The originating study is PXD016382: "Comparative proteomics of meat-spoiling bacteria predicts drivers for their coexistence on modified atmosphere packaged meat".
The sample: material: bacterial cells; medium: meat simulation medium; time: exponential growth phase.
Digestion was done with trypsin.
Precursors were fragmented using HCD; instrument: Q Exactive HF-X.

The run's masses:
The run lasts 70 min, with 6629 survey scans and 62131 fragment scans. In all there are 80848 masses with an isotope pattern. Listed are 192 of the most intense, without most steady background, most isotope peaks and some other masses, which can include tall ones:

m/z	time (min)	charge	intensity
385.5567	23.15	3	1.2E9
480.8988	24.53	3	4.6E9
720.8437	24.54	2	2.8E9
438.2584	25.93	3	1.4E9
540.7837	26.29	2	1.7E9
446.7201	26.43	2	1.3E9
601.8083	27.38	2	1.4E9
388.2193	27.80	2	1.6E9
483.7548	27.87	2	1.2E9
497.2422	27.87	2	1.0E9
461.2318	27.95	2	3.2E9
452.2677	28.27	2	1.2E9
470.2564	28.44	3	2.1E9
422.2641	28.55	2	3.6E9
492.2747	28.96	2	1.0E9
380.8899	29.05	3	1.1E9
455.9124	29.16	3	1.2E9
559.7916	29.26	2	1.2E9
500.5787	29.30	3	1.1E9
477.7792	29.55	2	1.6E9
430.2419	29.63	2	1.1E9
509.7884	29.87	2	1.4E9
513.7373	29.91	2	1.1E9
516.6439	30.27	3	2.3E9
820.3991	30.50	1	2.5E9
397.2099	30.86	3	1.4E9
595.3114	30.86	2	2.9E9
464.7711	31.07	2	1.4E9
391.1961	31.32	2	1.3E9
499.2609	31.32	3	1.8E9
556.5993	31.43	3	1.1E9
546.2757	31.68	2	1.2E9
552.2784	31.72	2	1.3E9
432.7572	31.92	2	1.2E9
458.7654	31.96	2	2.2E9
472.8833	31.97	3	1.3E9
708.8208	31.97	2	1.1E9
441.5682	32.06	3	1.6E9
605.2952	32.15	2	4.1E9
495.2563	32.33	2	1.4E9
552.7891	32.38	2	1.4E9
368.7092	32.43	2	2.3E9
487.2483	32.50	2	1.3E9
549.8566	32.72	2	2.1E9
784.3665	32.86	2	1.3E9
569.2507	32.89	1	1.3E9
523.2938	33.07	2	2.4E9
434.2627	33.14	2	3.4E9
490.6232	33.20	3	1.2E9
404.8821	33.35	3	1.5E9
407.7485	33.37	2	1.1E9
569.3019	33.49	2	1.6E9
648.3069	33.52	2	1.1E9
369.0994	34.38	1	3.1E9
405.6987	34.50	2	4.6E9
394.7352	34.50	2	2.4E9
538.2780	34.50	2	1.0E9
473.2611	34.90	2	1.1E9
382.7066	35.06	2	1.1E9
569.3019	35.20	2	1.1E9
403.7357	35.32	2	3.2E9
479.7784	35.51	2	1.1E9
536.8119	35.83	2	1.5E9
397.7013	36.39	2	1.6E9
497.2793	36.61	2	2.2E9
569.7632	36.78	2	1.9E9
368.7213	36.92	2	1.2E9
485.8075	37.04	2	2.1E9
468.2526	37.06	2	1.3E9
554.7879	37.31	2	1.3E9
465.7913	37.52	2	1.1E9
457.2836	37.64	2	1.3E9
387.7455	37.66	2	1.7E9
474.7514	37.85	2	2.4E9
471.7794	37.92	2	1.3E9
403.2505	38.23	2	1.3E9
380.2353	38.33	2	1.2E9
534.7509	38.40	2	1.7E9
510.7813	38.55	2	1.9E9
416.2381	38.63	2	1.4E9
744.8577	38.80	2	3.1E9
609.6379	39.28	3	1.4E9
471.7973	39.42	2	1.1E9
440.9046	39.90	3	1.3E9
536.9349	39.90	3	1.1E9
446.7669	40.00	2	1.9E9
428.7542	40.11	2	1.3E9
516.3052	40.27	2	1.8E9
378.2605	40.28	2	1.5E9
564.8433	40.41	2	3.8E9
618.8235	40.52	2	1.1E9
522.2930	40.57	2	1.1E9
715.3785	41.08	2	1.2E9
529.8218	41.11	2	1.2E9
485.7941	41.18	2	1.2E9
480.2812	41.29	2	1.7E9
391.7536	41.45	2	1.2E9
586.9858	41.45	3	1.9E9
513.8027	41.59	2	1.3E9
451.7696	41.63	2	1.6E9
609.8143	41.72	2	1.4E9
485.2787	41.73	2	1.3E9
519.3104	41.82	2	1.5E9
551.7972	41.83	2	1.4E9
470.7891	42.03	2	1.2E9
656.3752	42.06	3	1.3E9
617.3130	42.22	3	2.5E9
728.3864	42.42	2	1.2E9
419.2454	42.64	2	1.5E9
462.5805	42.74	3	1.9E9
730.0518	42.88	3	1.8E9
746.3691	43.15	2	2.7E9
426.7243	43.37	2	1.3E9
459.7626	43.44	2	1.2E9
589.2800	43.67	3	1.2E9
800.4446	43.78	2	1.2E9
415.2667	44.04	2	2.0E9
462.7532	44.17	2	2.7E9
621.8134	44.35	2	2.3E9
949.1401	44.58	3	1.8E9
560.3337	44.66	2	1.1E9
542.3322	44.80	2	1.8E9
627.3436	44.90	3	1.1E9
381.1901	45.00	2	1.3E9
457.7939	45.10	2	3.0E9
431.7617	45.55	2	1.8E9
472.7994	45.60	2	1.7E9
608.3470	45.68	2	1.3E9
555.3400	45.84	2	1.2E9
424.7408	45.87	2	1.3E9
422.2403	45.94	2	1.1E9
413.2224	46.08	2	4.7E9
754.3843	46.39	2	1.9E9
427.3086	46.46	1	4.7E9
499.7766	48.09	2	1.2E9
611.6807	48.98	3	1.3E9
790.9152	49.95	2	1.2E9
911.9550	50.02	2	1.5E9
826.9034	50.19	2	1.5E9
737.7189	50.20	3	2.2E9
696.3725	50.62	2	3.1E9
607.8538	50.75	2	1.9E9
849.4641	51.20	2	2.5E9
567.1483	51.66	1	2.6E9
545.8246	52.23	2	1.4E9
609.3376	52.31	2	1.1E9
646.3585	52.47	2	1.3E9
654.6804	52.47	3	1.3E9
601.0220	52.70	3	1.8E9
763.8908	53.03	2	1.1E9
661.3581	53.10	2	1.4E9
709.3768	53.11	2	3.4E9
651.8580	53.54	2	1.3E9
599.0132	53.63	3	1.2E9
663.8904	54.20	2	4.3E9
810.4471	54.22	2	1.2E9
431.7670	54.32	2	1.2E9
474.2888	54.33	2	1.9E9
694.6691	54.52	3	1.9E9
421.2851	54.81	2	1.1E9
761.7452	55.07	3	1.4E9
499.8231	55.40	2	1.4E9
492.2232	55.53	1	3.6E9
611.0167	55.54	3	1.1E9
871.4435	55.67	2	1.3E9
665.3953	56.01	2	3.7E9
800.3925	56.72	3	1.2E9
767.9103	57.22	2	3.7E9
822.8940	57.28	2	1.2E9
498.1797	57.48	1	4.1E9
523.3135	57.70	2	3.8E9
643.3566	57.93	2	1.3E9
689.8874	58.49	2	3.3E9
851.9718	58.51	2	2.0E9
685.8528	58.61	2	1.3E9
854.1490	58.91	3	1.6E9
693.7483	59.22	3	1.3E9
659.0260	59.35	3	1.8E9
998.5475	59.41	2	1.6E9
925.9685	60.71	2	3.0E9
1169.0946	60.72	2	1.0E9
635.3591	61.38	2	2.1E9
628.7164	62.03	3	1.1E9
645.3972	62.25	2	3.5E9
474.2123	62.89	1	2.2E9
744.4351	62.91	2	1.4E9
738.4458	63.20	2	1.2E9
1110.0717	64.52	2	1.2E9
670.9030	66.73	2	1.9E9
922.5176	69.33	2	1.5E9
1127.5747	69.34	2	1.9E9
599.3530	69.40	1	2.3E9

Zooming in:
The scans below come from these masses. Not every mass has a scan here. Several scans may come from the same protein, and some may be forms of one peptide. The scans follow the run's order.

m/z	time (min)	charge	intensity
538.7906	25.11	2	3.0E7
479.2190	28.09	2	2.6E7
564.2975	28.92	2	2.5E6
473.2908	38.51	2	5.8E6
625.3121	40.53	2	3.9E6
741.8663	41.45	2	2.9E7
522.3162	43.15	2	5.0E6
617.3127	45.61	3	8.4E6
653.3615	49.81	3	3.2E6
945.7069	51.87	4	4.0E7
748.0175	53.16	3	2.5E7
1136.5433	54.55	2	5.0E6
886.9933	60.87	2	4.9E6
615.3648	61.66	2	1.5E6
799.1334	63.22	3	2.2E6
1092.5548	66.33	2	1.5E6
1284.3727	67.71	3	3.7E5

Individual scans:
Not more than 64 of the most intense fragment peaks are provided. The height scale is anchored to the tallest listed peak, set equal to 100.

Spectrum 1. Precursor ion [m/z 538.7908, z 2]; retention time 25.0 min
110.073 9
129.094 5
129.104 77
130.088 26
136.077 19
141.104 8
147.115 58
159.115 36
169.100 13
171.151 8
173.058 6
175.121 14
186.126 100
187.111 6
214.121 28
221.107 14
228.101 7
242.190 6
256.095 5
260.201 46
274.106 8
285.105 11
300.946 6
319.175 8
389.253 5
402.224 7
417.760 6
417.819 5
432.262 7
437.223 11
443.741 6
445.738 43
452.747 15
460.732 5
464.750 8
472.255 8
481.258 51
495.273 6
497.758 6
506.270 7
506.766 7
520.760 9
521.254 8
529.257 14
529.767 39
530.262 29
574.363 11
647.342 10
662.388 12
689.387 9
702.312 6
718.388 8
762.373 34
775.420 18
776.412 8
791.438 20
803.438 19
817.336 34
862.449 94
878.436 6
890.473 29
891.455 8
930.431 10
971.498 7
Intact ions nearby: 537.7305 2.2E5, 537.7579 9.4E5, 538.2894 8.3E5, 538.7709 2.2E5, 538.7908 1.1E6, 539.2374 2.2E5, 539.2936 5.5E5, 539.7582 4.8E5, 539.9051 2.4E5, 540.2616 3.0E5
Best match: NVSGGQTISGR selected as M+1
Probability: 0.90
Not ruled out: none found
Source protein: DNA alkylation repair protein (RAK27_10660, A0AAW9K4K0)
Annotation:
y(1)	175.121
a(2)	186.126
b(2)	214.121
y(3)	319.175
y(4)	432.262
y(10)-H2O++	472.255
y(10)++	481.258
precursor-NH3++	529.767
y(7)	718.388
y(8)	775.420
y(9)	862.449
Further peaks fit a co-eluting peptide: SVKDEETIR, 2+, precursor 538.78. Ions: b(2) 187.111, y(3) 389.253, y(5) 647.342, y(6) 762.373, y(7) 890.473

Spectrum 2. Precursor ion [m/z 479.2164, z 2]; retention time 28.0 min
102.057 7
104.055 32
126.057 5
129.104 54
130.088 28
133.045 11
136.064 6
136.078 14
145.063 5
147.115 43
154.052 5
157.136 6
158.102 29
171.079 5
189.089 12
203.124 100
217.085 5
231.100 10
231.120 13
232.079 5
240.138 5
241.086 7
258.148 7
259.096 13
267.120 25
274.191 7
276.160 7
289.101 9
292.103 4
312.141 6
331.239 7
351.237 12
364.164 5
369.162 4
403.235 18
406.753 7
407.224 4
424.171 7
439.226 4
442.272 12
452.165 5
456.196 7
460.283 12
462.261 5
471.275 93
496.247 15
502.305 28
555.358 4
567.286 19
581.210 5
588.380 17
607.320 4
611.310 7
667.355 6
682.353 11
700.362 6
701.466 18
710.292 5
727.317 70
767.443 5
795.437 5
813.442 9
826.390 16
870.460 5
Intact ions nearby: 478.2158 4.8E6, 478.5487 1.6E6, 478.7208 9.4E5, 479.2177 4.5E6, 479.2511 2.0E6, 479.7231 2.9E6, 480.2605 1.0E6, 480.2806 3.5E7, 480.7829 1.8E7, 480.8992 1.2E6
Best match: MVC[+57.0215]AGYEK
Probability: 0.90
Not ruled out: none found
Source protein: Acyl-CoA thioesterase (RAK27_09930, A0AAW9JWI2)
Annotation:
E immonium	102.057
M immonium	104.055
y(1)-H2O	129.104
y(1)-NH3	130.088
C(cam) immonium	133.045
Y immonium	136.078
y(1)	147.115
a(2)	203.124
b(2)	231.120
int C[+57.0215]A	232.079
y(2)-H2O	258.148
y(2)	276.160
int C[+57.0215]AG	289.101
y(6)++	364.164
y(3)	439.226
int C[+57.0215]AGY	452.165
y(4)	496.247
y(5)	567.286
y(6)-NH3	710.292
y(6)	727.317
y(7)	826.390

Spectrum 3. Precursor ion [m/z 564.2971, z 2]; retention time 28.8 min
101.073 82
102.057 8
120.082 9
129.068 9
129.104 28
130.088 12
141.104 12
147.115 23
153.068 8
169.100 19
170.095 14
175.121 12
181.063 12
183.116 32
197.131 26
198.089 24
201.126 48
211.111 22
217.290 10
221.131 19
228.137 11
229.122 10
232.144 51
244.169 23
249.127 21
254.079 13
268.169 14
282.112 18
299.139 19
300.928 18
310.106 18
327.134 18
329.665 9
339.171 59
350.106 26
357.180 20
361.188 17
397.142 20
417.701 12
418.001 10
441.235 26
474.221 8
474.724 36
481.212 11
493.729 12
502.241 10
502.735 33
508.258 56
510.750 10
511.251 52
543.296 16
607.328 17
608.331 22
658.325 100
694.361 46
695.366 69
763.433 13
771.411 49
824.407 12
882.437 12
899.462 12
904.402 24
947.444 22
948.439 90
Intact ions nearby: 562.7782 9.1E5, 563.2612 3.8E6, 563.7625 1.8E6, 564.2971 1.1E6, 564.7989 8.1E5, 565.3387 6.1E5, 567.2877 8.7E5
Best match: EVQIN[+0.9840]GNQPK
Probability: 0.75
Not ruled out: EVQLN[+0.9840]GNQPK (prob. 0.25)
The sequence fits with Ile and with Leu.
Source protein: Sensor histidine kinase (RAK27_16565, A0AAW9JXE7)
Annotation, assuming the first:
Q immonium	101.073
a(1)	102.057
y(1)-H2O	129.104
y(1)-NH3	130.088
y(1)	147.115
a(2)	201.126
b(2)-H2O	211.111
b(2)	229.122
y(2)	244.169
y(6)++	329.665
b(3)-H2O	339.171
b(3)	357.180
y(5)	543.296
y(6)	658.325
y(7)	771.411
y(8)-NH3	882.437
y(8)	899.462

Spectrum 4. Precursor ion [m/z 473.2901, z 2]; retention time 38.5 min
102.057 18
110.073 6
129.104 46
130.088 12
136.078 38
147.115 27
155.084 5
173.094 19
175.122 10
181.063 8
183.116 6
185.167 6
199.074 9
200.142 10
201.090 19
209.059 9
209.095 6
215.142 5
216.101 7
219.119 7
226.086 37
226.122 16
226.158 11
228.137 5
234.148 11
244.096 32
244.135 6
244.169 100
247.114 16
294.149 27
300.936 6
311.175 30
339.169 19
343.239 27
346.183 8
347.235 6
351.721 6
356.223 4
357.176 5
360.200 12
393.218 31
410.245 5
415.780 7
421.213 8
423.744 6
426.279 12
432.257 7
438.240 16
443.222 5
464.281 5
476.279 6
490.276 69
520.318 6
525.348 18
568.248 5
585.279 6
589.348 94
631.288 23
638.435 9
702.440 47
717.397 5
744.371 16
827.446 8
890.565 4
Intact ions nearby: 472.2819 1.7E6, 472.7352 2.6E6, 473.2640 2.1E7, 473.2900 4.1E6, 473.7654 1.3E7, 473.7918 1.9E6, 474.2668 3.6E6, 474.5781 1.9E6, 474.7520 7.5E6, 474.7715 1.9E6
Best match: DKLLELSK
Probability: 0.99
Not ruled out: none found
Source protein: Sensor histidine kinase (RAK27_16565, A0AAW9JXE7)
Annotation:
E immonium	102.057
y(1)-H2O	129.104
y(1)-NH3	130.088
y(1)	147.115
b(2)-H2O	226.122
y(2)	234.148
b(2)	244.135
y(3)	347.235
int LLE	356.223
y(7)++	415.780
precursor-H2O++	464.281
y(4)	476.279
y(6)	702.440

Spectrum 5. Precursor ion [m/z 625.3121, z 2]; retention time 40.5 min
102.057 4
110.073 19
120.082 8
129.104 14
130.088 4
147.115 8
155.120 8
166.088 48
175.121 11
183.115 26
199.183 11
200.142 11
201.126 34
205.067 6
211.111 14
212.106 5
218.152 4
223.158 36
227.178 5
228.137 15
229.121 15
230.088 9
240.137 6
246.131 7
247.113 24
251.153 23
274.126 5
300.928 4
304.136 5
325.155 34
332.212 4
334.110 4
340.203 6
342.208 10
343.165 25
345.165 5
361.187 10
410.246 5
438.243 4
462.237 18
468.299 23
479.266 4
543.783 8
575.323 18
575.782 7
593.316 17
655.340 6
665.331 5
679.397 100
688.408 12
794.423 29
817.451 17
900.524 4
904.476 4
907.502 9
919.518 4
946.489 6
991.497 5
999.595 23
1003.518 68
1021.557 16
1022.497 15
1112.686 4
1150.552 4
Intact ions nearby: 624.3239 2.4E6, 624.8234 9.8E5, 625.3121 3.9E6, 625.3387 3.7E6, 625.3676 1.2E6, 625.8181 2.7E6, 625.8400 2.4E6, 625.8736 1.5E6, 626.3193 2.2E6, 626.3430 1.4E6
Best match: VM[+15.9949]GEELLTGER
Probability: 0.90
Not ruled out: none found
Source protein: Acyl-CoA thioesterase (RAK27_09930, A0AAW9JWI2)
Annotation:
E immonium	102.057
y(1)	175.121
b(2)-CH4SO	183.115
b(3)-CH4SO	240.137
b(2)	247.113
b(3)	304.136
int M[+15.9949]GE	334.110
y(3)	361.187
y(4)	462.237
y(10)-CH4SO++	543.783
y(5)	575.323
y(10)++	575.782
precursor-CH4SO++	593.316
y(6)	688.408
y(7)	817.451
y(8)	946.489
y(9)	1003.518
y(10)	1150.552
Further peaks fit a co-eluting peptide: HIVEIQQALAK, 2+, precursor 625.37. Ions: y(1) 147.115, y(2) 218.152, b(2) 251.153, b(4) 479.266, y(8) 900.524, y(9) 999.595, y(10) 1112.686

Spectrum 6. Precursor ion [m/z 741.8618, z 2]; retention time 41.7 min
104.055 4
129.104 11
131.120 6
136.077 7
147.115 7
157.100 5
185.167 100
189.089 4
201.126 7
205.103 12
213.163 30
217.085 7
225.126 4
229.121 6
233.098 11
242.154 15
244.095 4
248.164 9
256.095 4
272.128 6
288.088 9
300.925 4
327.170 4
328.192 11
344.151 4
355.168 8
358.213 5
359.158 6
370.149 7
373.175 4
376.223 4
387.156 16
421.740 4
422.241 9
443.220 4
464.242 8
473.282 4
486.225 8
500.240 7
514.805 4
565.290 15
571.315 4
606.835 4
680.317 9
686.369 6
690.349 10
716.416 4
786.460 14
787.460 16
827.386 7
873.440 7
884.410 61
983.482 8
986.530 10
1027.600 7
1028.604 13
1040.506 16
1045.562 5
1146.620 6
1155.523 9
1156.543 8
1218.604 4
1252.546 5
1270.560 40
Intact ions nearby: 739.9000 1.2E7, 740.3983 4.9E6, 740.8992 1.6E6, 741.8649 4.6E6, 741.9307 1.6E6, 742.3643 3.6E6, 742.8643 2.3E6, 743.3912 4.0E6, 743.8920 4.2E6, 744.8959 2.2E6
Best match: VIDDGVGFDTSETK
Probability: 0.99
Not ruled out: none found
Source protein: Sensor histidine kinase (RAK27_16565, A0AAW9JXE7)
Annotation:
y(1)-H2O	129.104
y(1)	147.115
int GV	157.100
a(2)	185.167
int TS	189.089
int ID-CO	201.126
b(2)	213.163
int DT	217.085
int ID	229.121
y(2)	248.164
int DGV	272.128
int DDG	288.088
b(3)	328.192
int IDD	344.151
int DDGV	387.156
b(4)	443.220
y(4)	464.242
b(5)	500.240
y(5)	565.290
y(6)	680.317
y(7)	827.386
y(8)	884.410
y(9)	983.482
y(10)	1040.506
y(11)	1155.523
y(12)-H2O	1252.546
y(12)	1270.560

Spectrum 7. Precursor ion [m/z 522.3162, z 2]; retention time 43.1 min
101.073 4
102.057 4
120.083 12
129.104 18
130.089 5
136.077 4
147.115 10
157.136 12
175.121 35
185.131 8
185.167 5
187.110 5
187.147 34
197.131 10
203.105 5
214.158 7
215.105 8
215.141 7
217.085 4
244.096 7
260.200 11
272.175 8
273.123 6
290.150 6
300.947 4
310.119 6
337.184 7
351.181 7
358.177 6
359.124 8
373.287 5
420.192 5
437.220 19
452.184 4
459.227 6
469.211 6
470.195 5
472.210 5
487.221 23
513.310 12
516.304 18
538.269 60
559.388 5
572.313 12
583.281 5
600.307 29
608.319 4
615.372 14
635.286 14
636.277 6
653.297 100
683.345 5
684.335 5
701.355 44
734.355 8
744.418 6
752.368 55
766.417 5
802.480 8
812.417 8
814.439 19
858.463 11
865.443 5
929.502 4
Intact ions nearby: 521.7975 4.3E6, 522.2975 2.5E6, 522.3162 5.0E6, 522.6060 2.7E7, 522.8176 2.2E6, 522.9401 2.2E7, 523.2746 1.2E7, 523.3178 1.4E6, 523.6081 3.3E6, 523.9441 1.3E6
Best match: QIDQSVLLK
Probability: 0.90
Not ruled out: none found
Source protein: Sensor histidine kinase (RAK27_16565, A0AAW9JXE7)
Annotation:
a(1)	101.073
y(1)-H2O	129.104
y(1)-NH3	130.089
y(1)	147.115
a(2)	214.158
y(2)	260.200
y(3)	373.287
precursor-H2O++	513.310
y(5)	559.388
b(7)-H2O	766.417
y(7)	802.480
Further peaks fit a co-eluting peptide: TIKNDEIVDTFDR, 3+, precursor 522.61. Ions: y(1) 175.121, b(2) 215.141, y(2) 290.150, y(3) 437.220, y(4) 538.269, b(5) 572.313, y(5) 653.297, b(6) 701.355, y(6) 752.368, b(7) 814.439

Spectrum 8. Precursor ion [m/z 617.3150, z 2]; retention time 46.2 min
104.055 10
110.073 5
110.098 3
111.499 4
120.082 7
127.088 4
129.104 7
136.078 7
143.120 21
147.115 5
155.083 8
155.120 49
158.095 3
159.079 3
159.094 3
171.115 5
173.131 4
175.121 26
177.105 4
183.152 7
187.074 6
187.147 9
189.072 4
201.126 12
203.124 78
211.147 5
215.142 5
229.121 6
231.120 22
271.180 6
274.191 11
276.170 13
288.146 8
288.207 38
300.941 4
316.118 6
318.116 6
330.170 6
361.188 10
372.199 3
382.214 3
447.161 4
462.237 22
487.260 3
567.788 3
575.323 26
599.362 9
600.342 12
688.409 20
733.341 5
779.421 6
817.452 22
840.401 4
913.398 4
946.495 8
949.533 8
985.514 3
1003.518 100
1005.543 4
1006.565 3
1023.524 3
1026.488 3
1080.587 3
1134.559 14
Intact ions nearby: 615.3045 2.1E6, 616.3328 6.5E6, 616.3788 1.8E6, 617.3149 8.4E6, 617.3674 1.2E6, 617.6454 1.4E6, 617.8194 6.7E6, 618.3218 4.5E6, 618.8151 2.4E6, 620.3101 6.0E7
Compared with scan 5, this peptide measures about 15.99 Da lighter. The peaks in common include that scan's y(1), y(3), y(4), y(5), y(6), y(7), y(8) and y(9). Shifted by that mass, divided by the ion's charge: that scan's b(2) to 231.120, y(10) to 1134.559, y(10)++ to 567.788.
Best match: VMGEELLTGER
Probability: 0.90
Not ruled out: none found
Source protein: Acyl-CoA thioesterase (RAK27_09930, A0AAW9JWI2)
Annotation:
M immonium	104.055
y(1)-NH3	158.095
int TG	159.079
y(1)	175.121
int GE	187.074
int LT-CO	187.147
int MG	189.072
a(2)	203.124
int LT	215.142
b(2)	231.120
int GEE	316.118
int MGE	318.116
y(3)	361.188
int MGEE	447.161
y(4)	462.237
y(10)++	567.788
y(5)	575.323
y(6)	688.409
y(7)	817.452
y(8)	946.495
y(9)-H2O	985.514
y(9)	1003.518
y(10)	1134.559

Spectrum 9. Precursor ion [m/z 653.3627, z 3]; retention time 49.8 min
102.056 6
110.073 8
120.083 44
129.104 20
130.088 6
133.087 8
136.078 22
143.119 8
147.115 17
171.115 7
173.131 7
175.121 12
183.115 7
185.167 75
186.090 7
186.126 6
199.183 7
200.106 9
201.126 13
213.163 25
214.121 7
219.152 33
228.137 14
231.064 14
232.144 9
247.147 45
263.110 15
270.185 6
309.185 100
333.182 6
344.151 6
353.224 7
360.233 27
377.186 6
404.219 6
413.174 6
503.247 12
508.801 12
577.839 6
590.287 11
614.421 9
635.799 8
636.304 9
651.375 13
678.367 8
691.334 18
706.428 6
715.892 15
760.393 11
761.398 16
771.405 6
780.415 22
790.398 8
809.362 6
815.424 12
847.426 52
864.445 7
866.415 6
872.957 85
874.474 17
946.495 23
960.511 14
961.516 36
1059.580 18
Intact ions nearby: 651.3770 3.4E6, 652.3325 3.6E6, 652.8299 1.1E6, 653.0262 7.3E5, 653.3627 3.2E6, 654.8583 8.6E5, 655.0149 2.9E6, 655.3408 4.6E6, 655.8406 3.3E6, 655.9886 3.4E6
Best match: no reliable match

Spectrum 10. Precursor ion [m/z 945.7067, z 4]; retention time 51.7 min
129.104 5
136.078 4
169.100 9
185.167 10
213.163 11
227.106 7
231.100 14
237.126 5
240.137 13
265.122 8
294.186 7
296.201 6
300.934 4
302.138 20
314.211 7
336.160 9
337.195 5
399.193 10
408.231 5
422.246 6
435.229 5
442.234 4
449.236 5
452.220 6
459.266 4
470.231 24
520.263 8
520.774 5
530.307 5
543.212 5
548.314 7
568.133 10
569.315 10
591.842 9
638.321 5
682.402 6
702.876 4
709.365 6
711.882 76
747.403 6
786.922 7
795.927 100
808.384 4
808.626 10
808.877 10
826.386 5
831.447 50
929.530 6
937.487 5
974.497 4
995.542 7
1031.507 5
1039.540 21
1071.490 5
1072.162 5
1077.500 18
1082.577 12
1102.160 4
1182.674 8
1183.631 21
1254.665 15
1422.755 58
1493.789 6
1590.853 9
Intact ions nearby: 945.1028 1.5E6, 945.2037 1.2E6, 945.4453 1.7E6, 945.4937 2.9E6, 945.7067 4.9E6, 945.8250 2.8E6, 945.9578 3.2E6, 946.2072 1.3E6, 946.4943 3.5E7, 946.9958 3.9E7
Best match: unassigned

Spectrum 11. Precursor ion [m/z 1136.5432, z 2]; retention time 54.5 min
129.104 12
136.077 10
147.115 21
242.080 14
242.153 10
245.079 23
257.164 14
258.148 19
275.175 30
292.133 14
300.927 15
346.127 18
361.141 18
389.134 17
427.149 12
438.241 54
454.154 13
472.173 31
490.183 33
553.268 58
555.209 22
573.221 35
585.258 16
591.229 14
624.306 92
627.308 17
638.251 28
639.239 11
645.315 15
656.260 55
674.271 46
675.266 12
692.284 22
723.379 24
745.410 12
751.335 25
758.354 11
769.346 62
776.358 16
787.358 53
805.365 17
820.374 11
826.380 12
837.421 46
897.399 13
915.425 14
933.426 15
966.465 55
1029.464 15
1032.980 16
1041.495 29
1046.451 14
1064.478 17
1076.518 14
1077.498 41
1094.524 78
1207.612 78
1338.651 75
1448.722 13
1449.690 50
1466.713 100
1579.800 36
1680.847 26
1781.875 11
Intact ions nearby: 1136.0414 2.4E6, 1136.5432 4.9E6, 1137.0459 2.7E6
Best match: GSDETTTIQMIQENVADYQK selected as M+1
Probability: 0.99
Not ruled out: none found
Source protein: Peptidase (CNY62_04245, A0A1D2LLM6, Brochothrix thermosphacta)
Annotation:
y(1)-H2O	129.104
Y immonium	136.077
y(1)	147.115
b(3)-H2O	242.080
int IQ	242.153
int DE	245.079
y(2)-H2O	257.164
y(2)-NH3	258.148
y(2)	275.175
int YQ	292.133
int DET	346.127
a(4)	361.141
b(4)	389.134
y(3)	438.241
b(5)-H2O	472.173
b(5)	490.183
y(4)	553.268
b(6)-H2O	573.221
b(6)	591.229
y(5)	624.306
b(7)-H2O	674.271
b(7)	692.284
y(6)	723.379
b(8)-H2O	787.358
b(8)	805.365
y(7)	837.421
b(9)-H2O	915.425
b(9)	933.426
y(8)	966.465
b(10)-H2O	1046.451
b(10)	1064.478
y(9)-H2O	1076.518
y(9)-NH3	1077.498
y(9)	1094.524
y(10)	1207.612
y(11)	1338.651
y(12)-NH3	1449.690
y(12)	1466.713
y(13)	1579.800
y(14)	1680.847

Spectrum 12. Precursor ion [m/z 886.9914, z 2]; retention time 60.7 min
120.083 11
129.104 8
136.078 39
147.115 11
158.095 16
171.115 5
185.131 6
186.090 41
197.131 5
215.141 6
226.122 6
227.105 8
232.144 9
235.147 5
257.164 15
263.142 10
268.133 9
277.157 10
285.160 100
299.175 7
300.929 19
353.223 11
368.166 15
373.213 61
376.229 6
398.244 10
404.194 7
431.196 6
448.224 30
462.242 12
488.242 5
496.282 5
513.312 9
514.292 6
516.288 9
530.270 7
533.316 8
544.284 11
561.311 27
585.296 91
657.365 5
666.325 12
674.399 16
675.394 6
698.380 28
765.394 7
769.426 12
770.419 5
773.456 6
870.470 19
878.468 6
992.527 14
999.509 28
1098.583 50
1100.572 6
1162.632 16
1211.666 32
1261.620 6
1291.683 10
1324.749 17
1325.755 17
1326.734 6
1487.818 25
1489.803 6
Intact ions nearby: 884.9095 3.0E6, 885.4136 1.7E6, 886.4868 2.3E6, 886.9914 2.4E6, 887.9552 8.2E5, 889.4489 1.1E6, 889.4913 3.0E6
Best match: NAVYLIVETALPDPEK selected as M+1
Probability: 0.99
Not ruled out: none found
Source protein: Peptidase (CNY62_04245, A0A1D2LLM6, Brochothrix thermosphacta)
Annotation:
y(1)-H2O	129.104
Y immonium	136.078
y(1)	147.115
a(2)	158.095
int AV	171.115
int AL	185.131
b(2)	186.090
int PE	227.105
int VY-CO	235.147
a(3)	257.164
int VY	263.142
b(3)-NH3	268.133
int YL	277.157
b(3)	285.160
y(3)	373.213
int VYL	376.229
b(4)-NH3	431.196
b(4)	448.224
y(4)	488.242
a(5)	533.316
b(5)-NH3	544.284
b(5)	561.311
y(5)	585.296
b(6)-NH3	657.365
b(6)	674.399
y(6)	698.380
y(7)	769.426
y(8)	870.470
y(9)	999.509
y(10)	1098.583
y(11)	1211.666
y(12)	1324.749
y(12) isotope	1325.755
y(13)	1487.818

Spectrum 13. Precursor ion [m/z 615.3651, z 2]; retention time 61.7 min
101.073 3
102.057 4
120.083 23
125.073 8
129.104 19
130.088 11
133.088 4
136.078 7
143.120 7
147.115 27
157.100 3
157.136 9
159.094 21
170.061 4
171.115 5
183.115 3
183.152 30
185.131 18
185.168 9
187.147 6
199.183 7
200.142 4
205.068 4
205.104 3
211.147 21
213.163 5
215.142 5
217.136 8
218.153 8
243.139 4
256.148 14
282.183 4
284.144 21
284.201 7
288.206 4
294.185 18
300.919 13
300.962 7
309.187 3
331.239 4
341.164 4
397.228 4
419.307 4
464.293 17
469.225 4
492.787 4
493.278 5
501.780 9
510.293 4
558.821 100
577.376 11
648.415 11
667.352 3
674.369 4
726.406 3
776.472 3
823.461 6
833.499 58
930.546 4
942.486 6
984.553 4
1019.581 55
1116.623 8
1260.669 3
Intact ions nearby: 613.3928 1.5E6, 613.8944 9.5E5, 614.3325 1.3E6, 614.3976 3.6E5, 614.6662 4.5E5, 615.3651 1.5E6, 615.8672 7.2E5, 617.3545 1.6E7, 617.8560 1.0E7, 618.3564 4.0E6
Best match: LPWGQALGLFK
Probability: 0.99
Not ruled out: none found
Source protein: DNA alkylation repair protein (RAK27_10660, A0AAW9K4K0)
Annotation:
Q immonium	101.073
F immonium	120.083
y(1)-H2O	129.104
y(1)-NH3	130.088
int LG-CO	143.120
y(1)	147.115
int AL-CO	157.136
W immonium	159.094
int LG	171.115
a(2)	183.152
int AL	185.131
b(2)	211.147
int PW-CO	256.148
int PW	284.144
int LGL	284.201
y(2)	294.185
int PWG	341.164
b(3)	397.228
y(4)	464.293
int PWGQ	469.225
y(9)-NH3++	501.780
y(9)++	510.293
y(10)++	558.821
y(5)	577.376
y(6)	648.415
y(7)	776.472
b(8)	823.461
y(8)	833.499
y(9)	1019.581

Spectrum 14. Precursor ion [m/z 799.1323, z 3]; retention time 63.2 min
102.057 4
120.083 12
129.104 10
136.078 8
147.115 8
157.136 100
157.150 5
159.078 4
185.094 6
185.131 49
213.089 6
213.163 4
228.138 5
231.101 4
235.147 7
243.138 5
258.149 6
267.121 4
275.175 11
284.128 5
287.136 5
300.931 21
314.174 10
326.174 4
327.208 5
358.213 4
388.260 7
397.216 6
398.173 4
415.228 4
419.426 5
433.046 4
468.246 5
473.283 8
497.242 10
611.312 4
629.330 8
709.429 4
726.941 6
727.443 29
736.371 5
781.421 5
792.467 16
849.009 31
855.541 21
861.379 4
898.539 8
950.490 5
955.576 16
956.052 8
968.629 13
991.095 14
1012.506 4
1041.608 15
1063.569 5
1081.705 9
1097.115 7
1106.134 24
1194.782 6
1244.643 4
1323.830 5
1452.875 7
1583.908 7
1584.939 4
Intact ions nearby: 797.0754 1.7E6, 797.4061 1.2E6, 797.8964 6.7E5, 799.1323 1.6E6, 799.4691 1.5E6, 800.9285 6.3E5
Best match: AIETANVLMEELLIKPEIIQK
Probability: 0.99
Not ruled out: none found
Source protein: Histidine phosphatase family protein (RAK27_16470, A0AAW9K045)
Annotation:
E immonium	102.057
y(1)-H2O	129.104
y(1)	147.115
a(2)	157.136
b(2)	185.131
int ET-H2O	213.089
int VL	213.163
int ET	231.101
int IE	243.138
y(2)-NH3	258.149
y(2)	275.175
int TAN	287.136
b(3)	314.174
int NVL	327.208
y(3)	388.260
b(4)-H2O	397.216
b(4)	415.228
b(5)-H2O	468.246
y(6)-H2O	709.429
y(12)++	726.941
y(6)	727.443
y(13)++	792.467
y(14)++	849.009
y(7)	855.541
y(15)++	898.539
y(16)++	955.576
y(8)	968.629
y(17)++	991.095
y(18)++	1041.608
y(9)	1081.705
y(19)-H2O++	1097.115
y(19)++	1106.134
y(10)	1194.782
y(11)	1323.830
y(12)	1452.875
y(13)	1583.908

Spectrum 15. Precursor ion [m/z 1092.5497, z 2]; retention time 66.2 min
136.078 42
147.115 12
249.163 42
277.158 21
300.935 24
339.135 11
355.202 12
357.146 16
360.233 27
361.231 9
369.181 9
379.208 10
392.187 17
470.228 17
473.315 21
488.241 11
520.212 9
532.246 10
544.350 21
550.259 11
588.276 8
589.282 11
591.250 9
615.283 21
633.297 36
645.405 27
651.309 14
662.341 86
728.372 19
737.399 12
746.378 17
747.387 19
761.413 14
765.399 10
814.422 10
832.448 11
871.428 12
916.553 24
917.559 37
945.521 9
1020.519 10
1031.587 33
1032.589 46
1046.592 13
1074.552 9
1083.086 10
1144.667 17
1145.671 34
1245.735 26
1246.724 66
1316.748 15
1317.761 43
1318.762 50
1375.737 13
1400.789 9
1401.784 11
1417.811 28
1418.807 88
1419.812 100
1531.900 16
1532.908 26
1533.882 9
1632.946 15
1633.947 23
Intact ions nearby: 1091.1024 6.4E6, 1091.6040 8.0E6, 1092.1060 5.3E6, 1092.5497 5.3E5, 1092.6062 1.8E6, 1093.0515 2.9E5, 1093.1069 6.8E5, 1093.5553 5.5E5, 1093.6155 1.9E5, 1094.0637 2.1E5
Best match: AFNEEFAETVTLAVPWMTK
Probability: 0.90
Not ruled out: none found
Source protein: Acyl-CoA thioesterase (RAK27_09930, A0AAW9JWI2)
Annotation:
y(1)	147.115
y(3)	379.208
b(5)	591.250
y(5)	662.341
y(6)	761.413
y(7)	832.448
y(8)	945.521
y(9)	1046.592
y(12)	1375.737
Further peaks fit a co-eluting peptide: YLDGTTITATIDGTITALNVK, 2+, precursor 1091.11. Ions: b(2) 277.158, b(3) 392.187, y(4) 473.315, y(5) 544.350, b(5) 550.259, y(6) 645.405, b(6) 651.309, y(9) 916.553, y(10) 1031.587, y(11) 1144.667, y(14) 1417.811

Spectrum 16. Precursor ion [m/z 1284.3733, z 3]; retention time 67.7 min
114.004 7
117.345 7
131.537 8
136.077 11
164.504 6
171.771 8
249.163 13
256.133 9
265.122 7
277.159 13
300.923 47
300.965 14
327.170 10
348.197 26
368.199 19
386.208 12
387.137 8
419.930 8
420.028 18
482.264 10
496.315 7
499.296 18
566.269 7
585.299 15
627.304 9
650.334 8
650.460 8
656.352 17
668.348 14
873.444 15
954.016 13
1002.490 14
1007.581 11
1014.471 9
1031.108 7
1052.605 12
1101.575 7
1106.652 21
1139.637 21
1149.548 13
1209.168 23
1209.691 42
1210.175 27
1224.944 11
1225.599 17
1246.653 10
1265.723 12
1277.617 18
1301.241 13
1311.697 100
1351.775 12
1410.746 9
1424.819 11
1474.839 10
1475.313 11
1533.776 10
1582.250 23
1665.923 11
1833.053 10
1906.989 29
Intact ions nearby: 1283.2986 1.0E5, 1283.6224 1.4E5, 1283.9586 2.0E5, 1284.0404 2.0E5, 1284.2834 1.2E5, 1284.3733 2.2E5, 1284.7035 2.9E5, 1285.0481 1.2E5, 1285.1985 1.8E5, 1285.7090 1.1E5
Best match: YLAATSFM[+15.9949]TFVALPTEEKPVILVPLVEPETLEER selected as M+2
Probability: 0.90
Not ruled out: none found
Source protein: Acyl-CoA thioesterase (RAK27_09930, A0AAW9JWI2)
Annotation:
Y immonium	136.077
a(2)	249.163
b(2)	277.159
b(3)	348.197
int PTEEK	585.299
y(11)++	656.352
y(7)	873.444
y(8)	1002.490
b(10)	1149.548
y(22)++	1265.723
y(23)++	1301.241
y(11)	1311.697
y(26)++	1474.839
y(16)	1833.053

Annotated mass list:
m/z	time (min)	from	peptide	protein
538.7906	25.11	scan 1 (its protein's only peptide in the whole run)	NVSGGQTISGR selected as M+1	DNA alkylation repair protein (A0AAW9K4K0) (rests on one peptide)
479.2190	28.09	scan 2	MVC[+57.0215]AGYEK	Acyl-CoA thioesterase (A0AAW9JWI2)
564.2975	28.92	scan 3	EVQIN[+0.9840]GNQPK (I or L uncertain)	Sensor histidine kinase (A0AAW9JXE7)
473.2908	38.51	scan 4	DKLLELSK	Sensor histidine kinase (A0AAW9JXE7)
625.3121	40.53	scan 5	VM[+15.9949]GEELLTGER	Acyl-CoA thioesterase (A0AAW9JWI2)
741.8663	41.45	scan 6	VIDDGVGFDTSETK	Sensor histidine kinase (A0AAW9JXE7)
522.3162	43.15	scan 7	QIDQSVLLK	Sensor histidine kinase (A0AAW9JXE7)
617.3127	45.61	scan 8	VMGEELLTGER	Acyl-CoA thioesterase (A0AAW9JWI2)
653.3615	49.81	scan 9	unknown	-
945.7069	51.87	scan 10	unknown	-
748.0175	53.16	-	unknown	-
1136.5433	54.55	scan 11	GSDETTTIQMIQENVADYQK selected as M+1	Peptidase (A0A1D2LLM6)
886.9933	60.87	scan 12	NAVYLIVETALPDPEK selected as M+1	Peptidase (A0A1D2LLM6)
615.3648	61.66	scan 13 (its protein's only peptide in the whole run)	LPWGQALGLFK	DNA alkylation repair protein (A0AAW9K4K0) (rests on one peptide)
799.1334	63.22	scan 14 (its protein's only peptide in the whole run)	AIETANVLMEELLIKPEIIQK	Histidine phosphatase family protein (A0AAW9K045) (rests on one peptide)
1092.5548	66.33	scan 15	AFNEEFAETVTLAVPWMTK	Acyl-CoA thioesterase (A0AAW9JWI2)
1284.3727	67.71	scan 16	YLAATSFM[+15.9949]TFVALPTEEKPVILVPLVEPETLEER selected as M+2	Acyl-CoA thioesterase (A0AAW9JWI2)

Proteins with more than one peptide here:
- Scans 1 and 13: 2 peptides of DNA alkylation repair protein (RAK27_10660, A0AAW9K4K0). These scans cover residues 160-170 and 316-326 of its 364 residues.
- Scans 2, 5, 8, 15 and 16: 4 peptides of Acyl-CoA thioesterase (RAK27_09930, A0AAW9JWI2). These scans cover residues 99-151 and 161-179 of its 186 residues.
- Scans 3, 4, 6 and 7: 4 peptides of Sensor histidine kinase (RAK27_16565, A0AAW9JXE7). These scans cover residues 124-141 and 290-312 of its 358 residues.
- Scans 11 and 12: 2 peptides of Peptidase (CNY62_04245, A0A1D2LLM6, Brochothrix thermosphacta). These scans cover residues 85-104 and 131-146 of its 243 residues.